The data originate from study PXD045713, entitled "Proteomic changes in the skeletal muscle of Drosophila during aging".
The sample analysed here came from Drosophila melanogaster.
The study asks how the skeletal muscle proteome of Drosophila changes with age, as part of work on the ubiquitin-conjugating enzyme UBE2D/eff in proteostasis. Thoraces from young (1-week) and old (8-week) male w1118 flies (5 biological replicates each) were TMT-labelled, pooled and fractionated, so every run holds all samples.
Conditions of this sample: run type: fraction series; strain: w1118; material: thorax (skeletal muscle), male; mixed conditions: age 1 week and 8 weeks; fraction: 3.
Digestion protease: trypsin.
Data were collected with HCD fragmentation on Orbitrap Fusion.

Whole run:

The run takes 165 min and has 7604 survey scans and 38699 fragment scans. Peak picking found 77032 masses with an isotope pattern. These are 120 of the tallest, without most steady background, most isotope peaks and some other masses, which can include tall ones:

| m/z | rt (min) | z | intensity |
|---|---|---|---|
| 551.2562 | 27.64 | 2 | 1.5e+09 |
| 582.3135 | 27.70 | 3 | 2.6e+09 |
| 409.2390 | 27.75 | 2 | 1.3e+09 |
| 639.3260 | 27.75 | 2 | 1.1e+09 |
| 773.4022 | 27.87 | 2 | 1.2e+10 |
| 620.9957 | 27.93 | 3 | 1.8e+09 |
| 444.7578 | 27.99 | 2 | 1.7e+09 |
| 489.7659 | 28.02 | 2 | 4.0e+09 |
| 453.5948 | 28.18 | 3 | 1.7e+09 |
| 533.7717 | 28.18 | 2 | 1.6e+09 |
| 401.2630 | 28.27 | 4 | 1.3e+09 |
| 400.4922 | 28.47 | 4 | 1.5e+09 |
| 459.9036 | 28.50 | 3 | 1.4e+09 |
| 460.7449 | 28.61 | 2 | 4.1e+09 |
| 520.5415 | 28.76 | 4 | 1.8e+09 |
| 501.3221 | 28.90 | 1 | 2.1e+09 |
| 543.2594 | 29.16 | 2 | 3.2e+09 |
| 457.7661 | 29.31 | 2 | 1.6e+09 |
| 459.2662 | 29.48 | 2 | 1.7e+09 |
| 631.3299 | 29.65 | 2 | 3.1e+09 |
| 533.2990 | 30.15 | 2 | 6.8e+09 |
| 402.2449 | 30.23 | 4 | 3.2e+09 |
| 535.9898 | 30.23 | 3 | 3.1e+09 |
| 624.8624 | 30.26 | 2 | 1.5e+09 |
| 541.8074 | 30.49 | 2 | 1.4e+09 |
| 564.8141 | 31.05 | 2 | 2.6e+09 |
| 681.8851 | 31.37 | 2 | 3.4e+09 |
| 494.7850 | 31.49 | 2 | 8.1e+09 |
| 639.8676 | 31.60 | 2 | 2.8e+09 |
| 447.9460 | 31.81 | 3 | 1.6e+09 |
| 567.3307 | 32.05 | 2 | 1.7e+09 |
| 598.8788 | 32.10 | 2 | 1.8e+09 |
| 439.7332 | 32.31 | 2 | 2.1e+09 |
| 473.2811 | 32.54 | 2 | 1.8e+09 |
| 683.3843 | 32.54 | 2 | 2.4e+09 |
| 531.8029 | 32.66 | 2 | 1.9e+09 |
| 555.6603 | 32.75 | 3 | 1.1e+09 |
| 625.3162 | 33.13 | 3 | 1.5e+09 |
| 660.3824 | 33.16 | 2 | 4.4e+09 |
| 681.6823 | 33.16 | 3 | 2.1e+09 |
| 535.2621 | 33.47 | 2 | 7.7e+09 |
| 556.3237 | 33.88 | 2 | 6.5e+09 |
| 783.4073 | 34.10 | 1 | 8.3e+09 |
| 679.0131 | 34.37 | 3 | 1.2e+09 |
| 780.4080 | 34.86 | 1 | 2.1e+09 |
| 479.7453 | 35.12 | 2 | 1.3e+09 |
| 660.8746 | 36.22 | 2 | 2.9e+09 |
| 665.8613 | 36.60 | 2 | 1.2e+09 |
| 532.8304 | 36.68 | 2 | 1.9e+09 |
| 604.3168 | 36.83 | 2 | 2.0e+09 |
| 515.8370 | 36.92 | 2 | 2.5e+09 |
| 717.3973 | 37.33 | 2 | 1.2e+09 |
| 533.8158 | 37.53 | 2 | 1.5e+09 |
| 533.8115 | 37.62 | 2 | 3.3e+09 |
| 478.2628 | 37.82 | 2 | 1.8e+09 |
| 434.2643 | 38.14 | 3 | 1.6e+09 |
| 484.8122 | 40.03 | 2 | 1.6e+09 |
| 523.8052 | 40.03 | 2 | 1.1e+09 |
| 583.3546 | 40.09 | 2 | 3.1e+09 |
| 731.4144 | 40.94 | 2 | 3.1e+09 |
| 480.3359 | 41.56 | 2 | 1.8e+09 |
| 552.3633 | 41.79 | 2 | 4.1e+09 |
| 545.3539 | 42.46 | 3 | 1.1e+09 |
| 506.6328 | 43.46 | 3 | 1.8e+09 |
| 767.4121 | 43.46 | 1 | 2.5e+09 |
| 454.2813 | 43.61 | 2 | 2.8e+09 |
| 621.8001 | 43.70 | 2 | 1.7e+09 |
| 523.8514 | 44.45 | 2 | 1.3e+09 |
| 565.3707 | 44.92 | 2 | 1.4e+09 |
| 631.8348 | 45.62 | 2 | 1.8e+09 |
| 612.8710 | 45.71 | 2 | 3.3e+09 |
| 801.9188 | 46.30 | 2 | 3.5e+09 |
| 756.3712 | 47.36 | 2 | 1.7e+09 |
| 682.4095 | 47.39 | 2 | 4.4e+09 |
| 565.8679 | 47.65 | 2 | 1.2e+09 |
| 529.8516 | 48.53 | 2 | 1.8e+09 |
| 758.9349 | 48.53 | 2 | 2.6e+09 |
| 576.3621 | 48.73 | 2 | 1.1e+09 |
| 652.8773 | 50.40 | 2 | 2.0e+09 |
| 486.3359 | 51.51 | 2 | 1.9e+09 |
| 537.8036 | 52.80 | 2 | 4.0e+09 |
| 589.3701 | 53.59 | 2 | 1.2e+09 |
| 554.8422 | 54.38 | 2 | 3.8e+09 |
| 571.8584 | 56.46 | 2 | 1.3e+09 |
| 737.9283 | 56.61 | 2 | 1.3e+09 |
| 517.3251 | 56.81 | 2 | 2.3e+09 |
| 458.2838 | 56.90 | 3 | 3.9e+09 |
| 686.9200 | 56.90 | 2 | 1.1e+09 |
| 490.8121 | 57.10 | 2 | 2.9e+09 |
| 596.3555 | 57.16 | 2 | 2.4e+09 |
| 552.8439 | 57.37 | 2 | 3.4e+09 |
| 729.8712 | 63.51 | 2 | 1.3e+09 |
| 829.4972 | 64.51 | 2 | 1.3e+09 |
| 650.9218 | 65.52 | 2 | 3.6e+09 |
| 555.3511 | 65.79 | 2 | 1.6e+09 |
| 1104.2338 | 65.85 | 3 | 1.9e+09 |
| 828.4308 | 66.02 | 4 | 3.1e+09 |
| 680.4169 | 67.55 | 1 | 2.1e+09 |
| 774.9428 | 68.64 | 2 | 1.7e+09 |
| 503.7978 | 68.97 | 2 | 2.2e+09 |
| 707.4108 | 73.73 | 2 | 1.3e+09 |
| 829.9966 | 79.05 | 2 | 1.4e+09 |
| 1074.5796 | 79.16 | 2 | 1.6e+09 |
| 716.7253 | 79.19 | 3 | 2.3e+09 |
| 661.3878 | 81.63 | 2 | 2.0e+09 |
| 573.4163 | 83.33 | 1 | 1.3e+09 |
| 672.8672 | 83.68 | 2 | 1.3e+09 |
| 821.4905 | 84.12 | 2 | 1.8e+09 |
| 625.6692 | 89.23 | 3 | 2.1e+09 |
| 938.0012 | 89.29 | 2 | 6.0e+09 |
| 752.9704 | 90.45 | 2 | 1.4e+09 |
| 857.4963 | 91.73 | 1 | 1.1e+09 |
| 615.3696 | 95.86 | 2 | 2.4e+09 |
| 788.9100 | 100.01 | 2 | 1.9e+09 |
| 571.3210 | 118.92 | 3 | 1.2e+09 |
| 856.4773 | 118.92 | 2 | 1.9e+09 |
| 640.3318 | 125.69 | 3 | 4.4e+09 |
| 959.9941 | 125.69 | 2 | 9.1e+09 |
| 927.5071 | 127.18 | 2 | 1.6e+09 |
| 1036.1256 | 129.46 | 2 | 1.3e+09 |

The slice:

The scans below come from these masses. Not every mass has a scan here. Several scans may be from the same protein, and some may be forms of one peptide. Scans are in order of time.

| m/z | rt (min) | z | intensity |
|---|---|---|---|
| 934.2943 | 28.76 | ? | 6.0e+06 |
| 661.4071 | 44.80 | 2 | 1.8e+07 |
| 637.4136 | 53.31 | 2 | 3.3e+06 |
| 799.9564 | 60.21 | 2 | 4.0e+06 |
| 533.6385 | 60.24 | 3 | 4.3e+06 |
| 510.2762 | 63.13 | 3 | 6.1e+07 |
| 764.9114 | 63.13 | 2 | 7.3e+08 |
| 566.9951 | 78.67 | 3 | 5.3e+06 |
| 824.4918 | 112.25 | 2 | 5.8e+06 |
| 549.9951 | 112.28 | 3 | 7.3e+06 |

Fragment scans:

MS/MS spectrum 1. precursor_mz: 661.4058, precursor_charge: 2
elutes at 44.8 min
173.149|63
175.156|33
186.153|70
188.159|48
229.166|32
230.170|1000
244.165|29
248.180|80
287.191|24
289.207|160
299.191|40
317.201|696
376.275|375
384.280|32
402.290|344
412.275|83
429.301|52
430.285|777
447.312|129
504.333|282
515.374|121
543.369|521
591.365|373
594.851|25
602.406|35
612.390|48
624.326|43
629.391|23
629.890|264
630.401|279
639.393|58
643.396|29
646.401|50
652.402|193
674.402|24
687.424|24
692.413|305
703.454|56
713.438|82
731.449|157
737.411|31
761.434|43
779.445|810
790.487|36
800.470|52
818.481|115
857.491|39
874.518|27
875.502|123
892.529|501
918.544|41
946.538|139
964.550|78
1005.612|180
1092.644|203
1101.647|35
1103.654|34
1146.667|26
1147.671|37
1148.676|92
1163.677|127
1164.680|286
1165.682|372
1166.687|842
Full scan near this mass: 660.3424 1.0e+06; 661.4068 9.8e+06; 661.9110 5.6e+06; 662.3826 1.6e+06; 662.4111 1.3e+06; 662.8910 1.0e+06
What each peak is:
intact tag	230.170
a1	289.207
b1	317.201
y1	376.275
a2	402.290
b2-H2O	412.275
y2-H2O	429.301
b2	430.285
y2	447.312
y3	504.333
a3	515.374
b3	543.369
y4	591.365
a4	602.406
b4-H2O	612.390
b4	630.401
precursor-H2O²⁺	652.402
y5-H2O	674.402
y5	692.413
a5	703.454
b5-H2O	713.438
b5	731.449
y6-H2O	761.434
y6	779.445
a6	790.487
b6-H2O	800.470
b6	818.481
b7-H2O	857.491
y7-H2O	874.518
b7	875.502
y7	892.529
a8	918.544
b8	946.538
y8	1005.612
Suggested sequence: (tmt)-SIISTSGAK(tmt) (99%)

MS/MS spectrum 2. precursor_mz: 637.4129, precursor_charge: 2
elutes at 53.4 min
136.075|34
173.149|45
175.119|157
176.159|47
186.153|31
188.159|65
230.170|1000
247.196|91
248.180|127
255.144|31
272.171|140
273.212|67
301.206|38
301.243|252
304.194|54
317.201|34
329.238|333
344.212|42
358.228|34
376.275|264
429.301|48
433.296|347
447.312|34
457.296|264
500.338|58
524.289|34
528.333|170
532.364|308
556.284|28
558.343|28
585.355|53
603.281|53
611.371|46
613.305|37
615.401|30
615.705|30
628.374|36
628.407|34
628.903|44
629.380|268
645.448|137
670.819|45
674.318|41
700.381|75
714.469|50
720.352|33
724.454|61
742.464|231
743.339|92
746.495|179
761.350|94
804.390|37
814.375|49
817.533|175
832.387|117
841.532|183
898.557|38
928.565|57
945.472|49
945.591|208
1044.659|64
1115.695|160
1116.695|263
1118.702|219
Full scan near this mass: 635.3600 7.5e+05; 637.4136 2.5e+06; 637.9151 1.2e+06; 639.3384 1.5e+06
What each peak is:
intact tag	230.170
a1	301.243
b1	329.238
y1	376.275
a2	429.301
y2	433.296
b2	457.296
a3	500.338
b3	528.333
y3	532.364
b4-H2O	611.371
precursor-H2O²⁺	628.407
precursor-NH3²⁺	628.903
b4	629.380
y4	645.448
a5	714.469
b5-H2O	724.454
b5	742.464
y5	746.495
y6	817.533
b6	841.532
b7	898.557
y7-NH3	928.565
y7	945.591
Suggested sequence: (tmt)-VQATIVGK(tmt) (99%)

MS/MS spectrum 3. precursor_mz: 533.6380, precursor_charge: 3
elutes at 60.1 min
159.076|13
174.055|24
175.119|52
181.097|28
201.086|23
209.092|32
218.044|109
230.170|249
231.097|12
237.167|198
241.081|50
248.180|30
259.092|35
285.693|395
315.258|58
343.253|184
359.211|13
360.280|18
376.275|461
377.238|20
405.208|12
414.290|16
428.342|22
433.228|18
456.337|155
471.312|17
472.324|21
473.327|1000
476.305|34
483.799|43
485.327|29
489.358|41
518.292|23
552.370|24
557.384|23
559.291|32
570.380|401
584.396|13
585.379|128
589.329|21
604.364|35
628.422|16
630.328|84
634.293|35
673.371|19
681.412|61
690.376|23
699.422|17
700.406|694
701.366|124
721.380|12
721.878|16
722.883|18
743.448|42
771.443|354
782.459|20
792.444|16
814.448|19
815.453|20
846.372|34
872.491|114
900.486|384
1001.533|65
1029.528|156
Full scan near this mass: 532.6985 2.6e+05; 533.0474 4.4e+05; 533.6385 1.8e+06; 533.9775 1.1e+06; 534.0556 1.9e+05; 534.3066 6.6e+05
What each peak is:
internal AE	201.086
intact tag	230.170
internal EE-CO	231.097
y2²⁺	237.167
internal EE-H2O	241.081
internal EE	259.092
y3²⁺	285.693
a1	315.258
b1	343.253
y1	376.275
a2	428.342
b2	456.337
y2	473.327
y3-H2O	552.370
a3	557.384
y3	570.380
b3	585.379
y4-H2O	681.412
y4	699.422
b4	700.406
a5	743.448
b5	771.443
a6	872.491
b6	900.486
a7	1001.533
b7	1029.528
Suggested sequence: (tmt)-LIEDAEEPPK(tmt) (99%)

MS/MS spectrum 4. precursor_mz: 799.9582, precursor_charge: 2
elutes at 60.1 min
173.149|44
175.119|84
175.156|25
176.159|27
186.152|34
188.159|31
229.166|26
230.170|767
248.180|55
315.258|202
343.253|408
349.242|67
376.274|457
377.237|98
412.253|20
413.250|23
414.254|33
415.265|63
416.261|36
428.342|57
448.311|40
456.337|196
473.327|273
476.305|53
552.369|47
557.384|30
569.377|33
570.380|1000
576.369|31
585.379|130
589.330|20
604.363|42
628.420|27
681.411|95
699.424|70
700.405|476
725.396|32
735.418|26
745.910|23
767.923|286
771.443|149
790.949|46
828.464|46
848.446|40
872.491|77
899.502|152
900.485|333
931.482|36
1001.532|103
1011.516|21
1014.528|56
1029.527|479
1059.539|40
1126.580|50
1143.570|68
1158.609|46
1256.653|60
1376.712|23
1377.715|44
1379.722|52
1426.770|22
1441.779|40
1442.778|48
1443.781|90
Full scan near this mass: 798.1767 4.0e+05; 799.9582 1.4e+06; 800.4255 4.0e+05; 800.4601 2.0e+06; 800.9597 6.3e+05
Same neutral mass as scan 3, in a different charge state and at about the same time. The peaks in common include that scan's b4, b5, b6, b7, y1, y2, y3 and y4.
What each peak is:
intact tag	230.170
a1	315.258
b1	343.253
y1	376.274
a2	428.342
b2	456.337
y2	473.327
y3-H2O	552.369
a3	557.384
y3	570.380
b3	585.379
y4-H2O	681.411
y4	699.424
b4	700.405
b5	771.443
precursor-H2O²⁺	790.949
y5	828.464
a6	872.491
y6	899.502
b6	900.485
a7	1001.532
b7-H2O	1011.516
y7	1014.528
b7	1029.527
b8	1126.580
y8	1143.570
y9	1256.653
Suggested sequence: (tmt)-LIEDAEEPPK(tmt) (99%)

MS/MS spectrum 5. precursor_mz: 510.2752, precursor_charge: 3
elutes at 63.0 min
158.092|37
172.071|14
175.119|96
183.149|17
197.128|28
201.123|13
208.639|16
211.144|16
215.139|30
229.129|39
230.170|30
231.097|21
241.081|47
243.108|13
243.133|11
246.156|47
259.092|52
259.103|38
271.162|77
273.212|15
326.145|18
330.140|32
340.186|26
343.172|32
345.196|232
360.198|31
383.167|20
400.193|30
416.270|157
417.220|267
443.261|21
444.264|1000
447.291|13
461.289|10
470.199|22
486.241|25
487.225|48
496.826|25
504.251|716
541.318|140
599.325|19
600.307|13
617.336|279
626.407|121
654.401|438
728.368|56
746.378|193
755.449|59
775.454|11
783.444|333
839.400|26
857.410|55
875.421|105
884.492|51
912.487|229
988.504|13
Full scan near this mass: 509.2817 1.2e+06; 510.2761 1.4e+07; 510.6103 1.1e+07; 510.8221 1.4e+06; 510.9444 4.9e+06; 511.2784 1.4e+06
What each peak is:
y1-NH3	158.092
internal GN	172.071
y1	175.119
internal PL-CO	183.149
internal VP	197.128
internal LS	201.123
internal PL	211.144
internal LE-CO	215.139
y2-NH3	229.129
intact tag	230.170
internal EE-CO	231.097
internal EE-H2O	241.081
internal GNA	243.108
internal LE	243.133
y2	246.156
internal EE	259.092
internal SGN	259.103
internal SGNA	330.140
internal PLE	340.186
y3-NH3	343.172
b1	345.196
y3	360.198
y4-NH3	400.193
a2	416.270
y4	417.220
b2	444.264
y5-H2O	486.241
y5-NH3	487.225
y5	504.251
b3	541.318
y6-H2O	599.325
y6-NH3	600.307
y6	617.336
a4	626.407
b4	654.401
y7-H2O	728.368
y7	746.378
a5	755.449
b5	783.444
y8-H2O	857.410
y8	875.421
a6	884.492
b6	912.487
y9	988.504
Suggested sequence: (tmt)-DVPLEELSGNAR (99%)

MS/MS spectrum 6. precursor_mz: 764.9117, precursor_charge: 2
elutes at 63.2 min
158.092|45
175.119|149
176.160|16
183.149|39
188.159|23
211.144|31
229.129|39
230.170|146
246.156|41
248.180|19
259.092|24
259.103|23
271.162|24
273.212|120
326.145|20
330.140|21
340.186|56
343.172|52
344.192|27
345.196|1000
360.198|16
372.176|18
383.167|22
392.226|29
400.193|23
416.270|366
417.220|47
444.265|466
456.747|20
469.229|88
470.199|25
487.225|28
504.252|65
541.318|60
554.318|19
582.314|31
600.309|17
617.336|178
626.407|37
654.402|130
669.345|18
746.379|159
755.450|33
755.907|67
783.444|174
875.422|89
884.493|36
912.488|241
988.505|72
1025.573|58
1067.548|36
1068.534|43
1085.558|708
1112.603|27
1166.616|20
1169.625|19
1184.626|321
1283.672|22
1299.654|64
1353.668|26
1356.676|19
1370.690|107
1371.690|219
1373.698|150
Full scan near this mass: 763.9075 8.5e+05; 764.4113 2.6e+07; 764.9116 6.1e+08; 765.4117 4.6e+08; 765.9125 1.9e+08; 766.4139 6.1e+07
Same neutral mass as scan 5, at another charge and at about the same time. Shared peaks include scan 5's y2, y3, y4, y5, y6, y7, y8 and y9.
What each peak is:
y1-NH3	158.092
y1	175.119
internal PL-CO	183.149
internal PL	211.144
y2-NH3	229.129
intact tag	230.170
y2	246.156
internal EE	259.092
internal SGN	259.103
internal SGNA	330.140
internal PLE	340.186
y3-NH3	343.172
b1	345.196
y3	360.198
internal LEE	372.176
y4-NH3	400.193
a2	416.270
y4	417.220
b2	444.265
internal PLEE	469.229
y5-NH3	487.225
y5	504.252
b3	541.318
internal PLEEL	582.314
y6-NH3	600.309
y6	617.336
a4	626.407
b4	654.402
internal PLEELS	669.345
y7	746.379
a5	755.450
precursor-H2O²⁺	755.907
b5	783.444
y8	875.422
a6	884.493
b6	912.488
y9	988.505
b7	1025.573
y10-H2O	1067.548
y10-NH3	1068.534
y10	1085.558
b8	1112.603
y11-H2O	1166.616
b9	1169.625
y11	1184.626
b10	1283.672
Suggested sequence: (tmt)-DVPLEELSGNAR (99%)

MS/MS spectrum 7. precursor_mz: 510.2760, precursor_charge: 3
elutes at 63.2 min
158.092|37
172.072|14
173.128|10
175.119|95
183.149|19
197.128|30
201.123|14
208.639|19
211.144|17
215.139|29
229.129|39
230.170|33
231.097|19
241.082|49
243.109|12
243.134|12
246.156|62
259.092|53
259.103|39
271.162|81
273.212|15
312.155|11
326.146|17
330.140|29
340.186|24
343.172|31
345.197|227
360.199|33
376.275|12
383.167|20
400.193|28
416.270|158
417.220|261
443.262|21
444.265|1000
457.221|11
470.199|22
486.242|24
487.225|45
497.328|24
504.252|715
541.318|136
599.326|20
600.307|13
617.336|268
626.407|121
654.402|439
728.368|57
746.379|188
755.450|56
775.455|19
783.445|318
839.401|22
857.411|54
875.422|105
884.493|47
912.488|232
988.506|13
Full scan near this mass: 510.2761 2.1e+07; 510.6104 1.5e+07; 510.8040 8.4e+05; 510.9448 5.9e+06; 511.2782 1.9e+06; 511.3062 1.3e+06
Same precursor as scan 5 and at about the same time. Recurring here: scan 5's y2, y3, y4, y5, y6, y7, y8 and y9.
What each peak is:
y1-NH3	158.092
internal GN	172.072
internal LS-CO	173.128
y1	175.119
internal PL-CO	183.149
internal VP	197.128
internal LS	201.123
internal PL	211.144
internal LE-CO	215.139
y2-NH3	229.129
intact tag	230.170
internal EE-CO	231.097
internal EE-H2O	241.082
internal GNA	243.109
internal LE	243.134
y2	246.156
internal EE	259.092
internal SGN	259.103
internal SGNA	330.140
internal PLE	340.186
y3-NH3	343.172
b1	345.197
y3	360.199
y4-NH3	400.193
a2	416.270
y4	417.220
b2	444.265
y5-H2O	486.242
y5-NH3	487.225
y5	504.252
b3	541.318
y6-H2O	599.326
y6-NH3	600.307
y6	617.336
a4	626.407
b4	654.402
y7-H2O	728.368
y7	746.379
a5	755.450
b5	783.445
y8-H2O	857.411
y8	875.422
a6	884.493
b6	912.488
y9	988.506
Suggested sequence: (tmt)-DVPLEELSGNAR (99%)

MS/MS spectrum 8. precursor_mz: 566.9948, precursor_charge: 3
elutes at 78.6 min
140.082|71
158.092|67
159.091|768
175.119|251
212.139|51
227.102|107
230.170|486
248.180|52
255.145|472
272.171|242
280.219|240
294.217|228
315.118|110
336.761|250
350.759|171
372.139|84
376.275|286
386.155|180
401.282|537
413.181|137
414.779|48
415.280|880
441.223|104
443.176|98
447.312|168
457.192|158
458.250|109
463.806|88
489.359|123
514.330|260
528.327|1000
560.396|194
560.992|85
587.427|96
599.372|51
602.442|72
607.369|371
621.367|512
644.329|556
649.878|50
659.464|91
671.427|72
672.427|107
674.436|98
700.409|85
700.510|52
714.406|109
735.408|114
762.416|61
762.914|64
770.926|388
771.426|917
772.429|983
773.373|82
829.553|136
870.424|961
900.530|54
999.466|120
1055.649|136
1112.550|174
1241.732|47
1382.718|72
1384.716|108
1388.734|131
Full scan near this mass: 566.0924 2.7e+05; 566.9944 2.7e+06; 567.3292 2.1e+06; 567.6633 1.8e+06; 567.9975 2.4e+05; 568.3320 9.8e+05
What each peak is:
y1-NH3	158.092
imm W	159.091
y1	175.119
internal EP	227.102
intact tag	230.170
y2-NH3	255.145
y2	272.171
b1²⁺	294.217
b2²⁺	350.759
internal PEW	413.181
b3²⁺	415.280
y3-NH3	441.223
y3	458.250
b4²⁺	463.806
b5²⁺	528.327
precursor-H2O³⁺	560.992
b1	587.427
b6²⁺	621.367
y4	644.329
b2	700.510
b7²⁺	714.406
y5	773.373
b3	829.553
y6	870.424
y7	999.466
b5	1055.649
y8	1112.550
b6	1241.732
Suggested sequence: (tmt)-K(tmt)LEPEWWPR (99%)

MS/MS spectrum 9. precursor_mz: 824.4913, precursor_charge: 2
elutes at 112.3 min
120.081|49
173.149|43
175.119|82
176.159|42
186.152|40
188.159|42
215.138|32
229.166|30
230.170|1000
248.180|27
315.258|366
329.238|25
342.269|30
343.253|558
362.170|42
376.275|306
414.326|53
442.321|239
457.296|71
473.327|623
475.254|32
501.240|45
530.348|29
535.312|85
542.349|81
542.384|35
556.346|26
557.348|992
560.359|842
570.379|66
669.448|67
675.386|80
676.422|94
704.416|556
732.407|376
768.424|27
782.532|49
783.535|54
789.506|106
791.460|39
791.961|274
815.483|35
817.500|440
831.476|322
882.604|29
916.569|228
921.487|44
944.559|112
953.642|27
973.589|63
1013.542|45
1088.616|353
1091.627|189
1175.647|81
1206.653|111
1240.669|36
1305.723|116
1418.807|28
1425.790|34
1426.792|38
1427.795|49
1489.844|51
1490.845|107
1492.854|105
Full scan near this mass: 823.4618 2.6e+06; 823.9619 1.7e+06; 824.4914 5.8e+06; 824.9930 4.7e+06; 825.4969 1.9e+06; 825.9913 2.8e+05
What each peak is:
imm F	120.081
intact tag	230.170
a1	315.258
b1	343.253
internal VDF	362.170
y1	376.275
a2	414.326
b2	442.321
y2	473.327
internal VDFI	475.254
y3-H2O	542.349
b3	557.348
y3	560.359
y4	675.386
a4	676.422
b4	704.416
y5	732.407
a5	789.506
precursor-H2O²⁺	815.483
b5	817.500
y6	831.476
b6	916.569
y7	944.559
b7	973.589
b8	1088.616
y8	1091.627
b9	1175.647
y9	1206.653
y10	1305.723
Suggested sequence: (tmt)-IVDFIVGDSPK(tmt) (99%)

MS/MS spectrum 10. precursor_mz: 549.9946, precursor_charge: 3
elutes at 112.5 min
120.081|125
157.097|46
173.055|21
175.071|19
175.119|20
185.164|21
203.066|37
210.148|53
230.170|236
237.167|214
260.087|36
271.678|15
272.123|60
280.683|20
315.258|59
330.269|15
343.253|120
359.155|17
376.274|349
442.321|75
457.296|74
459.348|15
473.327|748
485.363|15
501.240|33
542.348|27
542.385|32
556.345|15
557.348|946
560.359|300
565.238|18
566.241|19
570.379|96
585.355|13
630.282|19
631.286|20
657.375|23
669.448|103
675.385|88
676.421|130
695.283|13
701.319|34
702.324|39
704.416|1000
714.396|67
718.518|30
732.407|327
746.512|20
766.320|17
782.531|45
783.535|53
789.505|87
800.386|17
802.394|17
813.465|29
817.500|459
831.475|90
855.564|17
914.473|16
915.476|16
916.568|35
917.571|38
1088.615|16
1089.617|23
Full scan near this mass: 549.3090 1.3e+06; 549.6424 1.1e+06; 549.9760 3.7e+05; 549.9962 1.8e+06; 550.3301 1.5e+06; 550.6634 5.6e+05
The same neutral mass as scan 9, at another charge and at about the same time. The peaks in common include scan 9's b6, b8, y1, y2, y3, y4, y5 and y6.
What each peak is:
imm F	120.081
internal VG	157.097
internal GD	173.055
internal DS-CO	175.071
internal DS	203.066
intact tag	230.170
y2²⁺	237.167
internal GDS	260.087
y3-H2O²⁺	271.678
internal VGD	272.123
y3²⁺	280.683
a1	315.258
b1	343.253
internal VGDS	359.155
y1	376.274
b2	442.321
y2	473.327
y3-H2O	542.348
b3	557.348
y3	560.359
y4-H2O	657.375
y4	675.385
a4	676.421
b4	704.416
y5-H2O	714.396
y5	732.407
a5	789.505
y6-H2O	813.465
b5	817.500
y6	831.475
b6	916.568
b6+i	917.571
b8	1088.615
Suggested sequence: (tmt)-IVDFIVGDSPK(tmt) (99%)
Likely also present: (tmt)-LNIVIVAEGAM(ox)DR (3+), giving y1 175.119, b2 457.296, y5 565.238, b3 570.379, b4 669.448, b5 782.531

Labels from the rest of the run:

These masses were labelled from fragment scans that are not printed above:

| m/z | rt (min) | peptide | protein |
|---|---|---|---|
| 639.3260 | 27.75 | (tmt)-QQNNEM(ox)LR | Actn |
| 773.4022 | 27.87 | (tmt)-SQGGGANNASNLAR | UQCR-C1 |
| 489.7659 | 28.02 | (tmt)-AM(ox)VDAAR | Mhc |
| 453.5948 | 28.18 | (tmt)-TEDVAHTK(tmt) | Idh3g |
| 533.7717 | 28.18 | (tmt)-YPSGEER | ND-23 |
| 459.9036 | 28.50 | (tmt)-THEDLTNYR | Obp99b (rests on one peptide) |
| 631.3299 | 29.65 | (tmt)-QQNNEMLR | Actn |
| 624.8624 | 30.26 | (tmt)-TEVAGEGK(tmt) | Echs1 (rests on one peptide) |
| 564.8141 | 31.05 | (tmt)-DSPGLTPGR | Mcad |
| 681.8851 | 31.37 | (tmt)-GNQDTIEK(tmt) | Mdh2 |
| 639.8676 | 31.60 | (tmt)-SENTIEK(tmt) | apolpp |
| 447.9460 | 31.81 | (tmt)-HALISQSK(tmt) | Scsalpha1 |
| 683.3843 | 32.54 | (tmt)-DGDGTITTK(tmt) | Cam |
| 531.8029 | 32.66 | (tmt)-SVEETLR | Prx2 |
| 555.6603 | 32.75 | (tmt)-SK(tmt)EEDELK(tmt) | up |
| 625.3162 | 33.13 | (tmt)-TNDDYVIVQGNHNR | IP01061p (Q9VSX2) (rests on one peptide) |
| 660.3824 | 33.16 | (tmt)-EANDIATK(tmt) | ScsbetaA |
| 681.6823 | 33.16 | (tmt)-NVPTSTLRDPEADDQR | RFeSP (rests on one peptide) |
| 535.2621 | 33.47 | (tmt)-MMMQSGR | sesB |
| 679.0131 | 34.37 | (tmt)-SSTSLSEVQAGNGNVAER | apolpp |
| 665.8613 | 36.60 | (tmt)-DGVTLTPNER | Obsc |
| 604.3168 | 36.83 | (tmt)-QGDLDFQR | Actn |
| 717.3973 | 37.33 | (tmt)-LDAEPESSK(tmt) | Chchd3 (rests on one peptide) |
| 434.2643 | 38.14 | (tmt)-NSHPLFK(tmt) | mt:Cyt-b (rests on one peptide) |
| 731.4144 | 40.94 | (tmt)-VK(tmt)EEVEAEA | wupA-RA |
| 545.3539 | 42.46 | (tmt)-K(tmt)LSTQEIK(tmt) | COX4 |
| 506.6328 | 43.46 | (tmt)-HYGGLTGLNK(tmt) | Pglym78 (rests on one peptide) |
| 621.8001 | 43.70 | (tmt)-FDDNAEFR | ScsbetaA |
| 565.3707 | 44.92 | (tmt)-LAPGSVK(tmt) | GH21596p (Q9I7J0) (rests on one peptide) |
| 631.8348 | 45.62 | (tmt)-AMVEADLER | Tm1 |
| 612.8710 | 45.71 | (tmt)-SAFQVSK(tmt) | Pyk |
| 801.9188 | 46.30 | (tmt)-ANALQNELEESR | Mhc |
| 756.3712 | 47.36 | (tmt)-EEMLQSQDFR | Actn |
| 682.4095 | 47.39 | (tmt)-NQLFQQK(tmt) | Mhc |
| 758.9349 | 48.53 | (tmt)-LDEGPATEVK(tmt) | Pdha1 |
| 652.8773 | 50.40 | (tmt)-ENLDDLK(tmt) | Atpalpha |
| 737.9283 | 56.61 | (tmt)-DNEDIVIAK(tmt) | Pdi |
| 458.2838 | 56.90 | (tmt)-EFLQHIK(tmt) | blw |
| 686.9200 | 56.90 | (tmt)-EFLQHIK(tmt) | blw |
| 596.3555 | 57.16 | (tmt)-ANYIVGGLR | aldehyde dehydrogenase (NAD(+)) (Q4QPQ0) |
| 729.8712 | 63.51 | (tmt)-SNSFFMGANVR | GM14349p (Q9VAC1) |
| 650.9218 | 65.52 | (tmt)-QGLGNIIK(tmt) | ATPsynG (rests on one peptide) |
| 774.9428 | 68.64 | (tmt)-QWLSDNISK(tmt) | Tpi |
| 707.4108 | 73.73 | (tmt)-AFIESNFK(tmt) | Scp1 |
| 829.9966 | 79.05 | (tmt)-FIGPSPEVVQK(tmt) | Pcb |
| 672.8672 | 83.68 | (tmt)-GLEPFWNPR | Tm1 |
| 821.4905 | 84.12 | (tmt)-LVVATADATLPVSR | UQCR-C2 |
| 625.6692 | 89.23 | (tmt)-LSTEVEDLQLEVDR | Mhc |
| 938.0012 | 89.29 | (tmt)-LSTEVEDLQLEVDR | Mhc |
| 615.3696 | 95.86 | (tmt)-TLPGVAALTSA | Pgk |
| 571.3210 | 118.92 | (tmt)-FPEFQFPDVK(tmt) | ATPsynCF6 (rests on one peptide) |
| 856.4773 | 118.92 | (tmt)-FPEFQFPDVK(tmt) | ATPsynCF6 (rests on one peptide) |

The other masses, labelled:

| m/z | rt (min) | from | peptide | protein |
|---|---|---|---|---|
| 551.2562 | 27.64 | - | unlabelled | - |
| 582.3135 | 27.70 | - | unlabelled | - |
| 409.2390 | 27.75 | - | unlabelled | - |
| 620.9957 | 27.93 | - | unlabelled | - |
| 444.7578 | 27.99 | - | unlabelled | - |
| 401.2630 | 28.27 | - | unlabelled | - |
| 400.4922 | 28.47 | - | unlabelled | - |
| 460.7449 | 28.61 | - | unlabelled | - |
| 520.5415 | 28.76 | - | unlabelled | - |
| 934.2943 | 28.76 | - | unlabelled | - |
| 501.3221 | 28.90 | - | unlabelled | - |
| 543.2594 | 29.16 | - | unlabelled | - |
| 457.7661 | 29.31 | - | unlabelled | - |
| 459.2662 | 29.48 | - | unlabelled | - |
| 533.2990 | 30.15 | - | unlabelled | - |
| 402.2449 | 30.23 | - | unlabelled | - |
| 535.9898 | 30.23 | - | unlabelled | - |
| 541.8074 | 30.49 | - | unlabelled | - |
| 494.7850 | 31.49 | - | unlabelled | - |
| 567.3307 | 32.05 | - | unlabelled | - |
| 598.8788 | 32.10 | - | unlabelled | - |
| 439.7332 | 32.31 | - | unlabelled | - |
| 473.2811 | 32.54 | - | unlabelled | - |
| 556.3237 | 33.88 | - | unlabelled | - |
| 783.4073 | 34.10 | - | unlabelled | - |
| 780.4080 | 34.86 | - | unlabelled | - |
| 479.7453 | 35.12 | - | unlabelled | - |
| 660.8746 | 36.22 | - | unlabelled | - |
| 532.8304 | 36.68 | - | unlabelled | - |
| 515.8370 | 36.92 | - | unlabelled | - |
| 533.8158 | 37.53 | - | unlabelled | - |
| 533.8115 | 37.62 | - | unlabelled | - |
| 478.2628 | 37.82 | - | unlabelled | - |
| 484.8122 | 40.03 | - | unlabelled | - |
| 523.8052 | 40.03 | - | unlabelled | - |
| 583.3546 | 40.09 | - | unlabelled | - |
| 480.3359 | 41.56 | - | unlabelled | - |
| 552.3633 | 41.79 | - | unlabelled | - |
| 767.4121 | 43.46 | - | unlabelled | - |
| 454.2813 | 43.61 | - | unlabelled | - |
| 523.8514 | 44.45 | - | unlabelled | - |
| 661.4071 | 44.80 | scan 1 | (tmt)-SIISTSGAK(tmt) | mRpL45 |
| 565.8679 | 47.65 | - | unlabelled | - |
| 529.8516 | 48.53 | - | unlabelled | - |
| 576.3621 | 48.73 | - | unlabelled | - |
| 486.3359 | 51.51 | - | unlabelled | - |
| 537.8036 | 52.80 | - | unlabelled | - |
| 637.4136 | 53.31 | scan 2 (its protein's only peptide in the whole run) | (tmt)-VQATIVGK(tmt) | Iqsec (rests on one peptide) |
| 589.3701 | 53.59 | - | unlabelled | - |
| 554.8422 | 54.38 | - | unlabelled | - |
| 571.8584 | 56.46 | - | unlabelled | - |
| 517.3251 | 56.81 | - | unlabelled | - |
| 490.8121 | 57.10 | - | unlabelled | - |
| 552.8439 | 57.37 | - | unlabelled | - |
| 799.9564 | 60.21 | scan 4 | (tmt)-LIEDAEEPPK(tmt) | mRpL45 |
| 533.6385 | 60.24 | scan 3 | (tmt)-LIEDAEEPPK(tmt) | mRpL45 |
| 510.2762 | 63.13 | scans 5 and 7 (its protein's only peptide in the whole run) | (tmt)-DVPLEELSGNAR | glob1 (rests on one peptide) |
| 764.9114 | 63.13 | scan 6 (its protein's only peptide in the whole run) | (tmt)-DVPLEELSGNAR | glob1 (rests on one peptide) |
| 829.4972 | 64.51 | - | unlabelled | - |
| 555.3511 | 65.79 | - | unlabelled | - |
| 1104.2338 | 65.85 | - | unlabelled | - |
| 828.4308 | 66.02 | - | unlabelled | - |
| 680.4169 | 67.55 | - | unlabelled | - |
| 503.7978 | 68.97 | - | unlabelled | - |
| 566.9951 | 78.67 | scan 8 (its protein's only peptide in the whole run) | (tmt)-K(tmt)LEPEWWPR | Hacd2 (rests on one peptide) |
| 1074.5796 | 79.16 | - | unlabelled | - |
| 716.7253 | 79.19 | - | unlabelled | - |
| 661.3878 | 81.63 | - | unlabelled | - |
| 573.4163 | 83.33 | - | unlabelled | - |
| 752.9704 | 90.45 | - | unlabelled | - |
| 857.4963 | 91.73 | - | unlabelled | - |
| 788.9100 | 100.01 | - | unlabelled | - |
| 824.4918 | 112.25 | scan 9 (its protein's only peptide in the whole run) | (tmt)-IVDFIVGDSPK(tmt) | Lnpk (rests on one peptide) |
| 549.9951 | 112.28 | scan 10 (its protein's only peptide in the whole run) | (tmt)-IVDFIVGDSPK(tmt) | Lnpk (rests on one peptide) |
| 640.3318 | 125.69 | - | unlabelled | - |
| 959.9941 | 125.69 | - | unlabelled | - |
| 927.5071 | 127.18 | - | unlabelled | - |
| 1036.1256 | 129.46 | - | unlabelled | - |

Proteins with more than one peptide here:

- Scans 1, 3 and 4: 2 peptides of Large ribosomal subunit protein mL45 (mRpL45, Q9VCX3). These scans cover residues 129-137 and 313-322 of its 361 residues.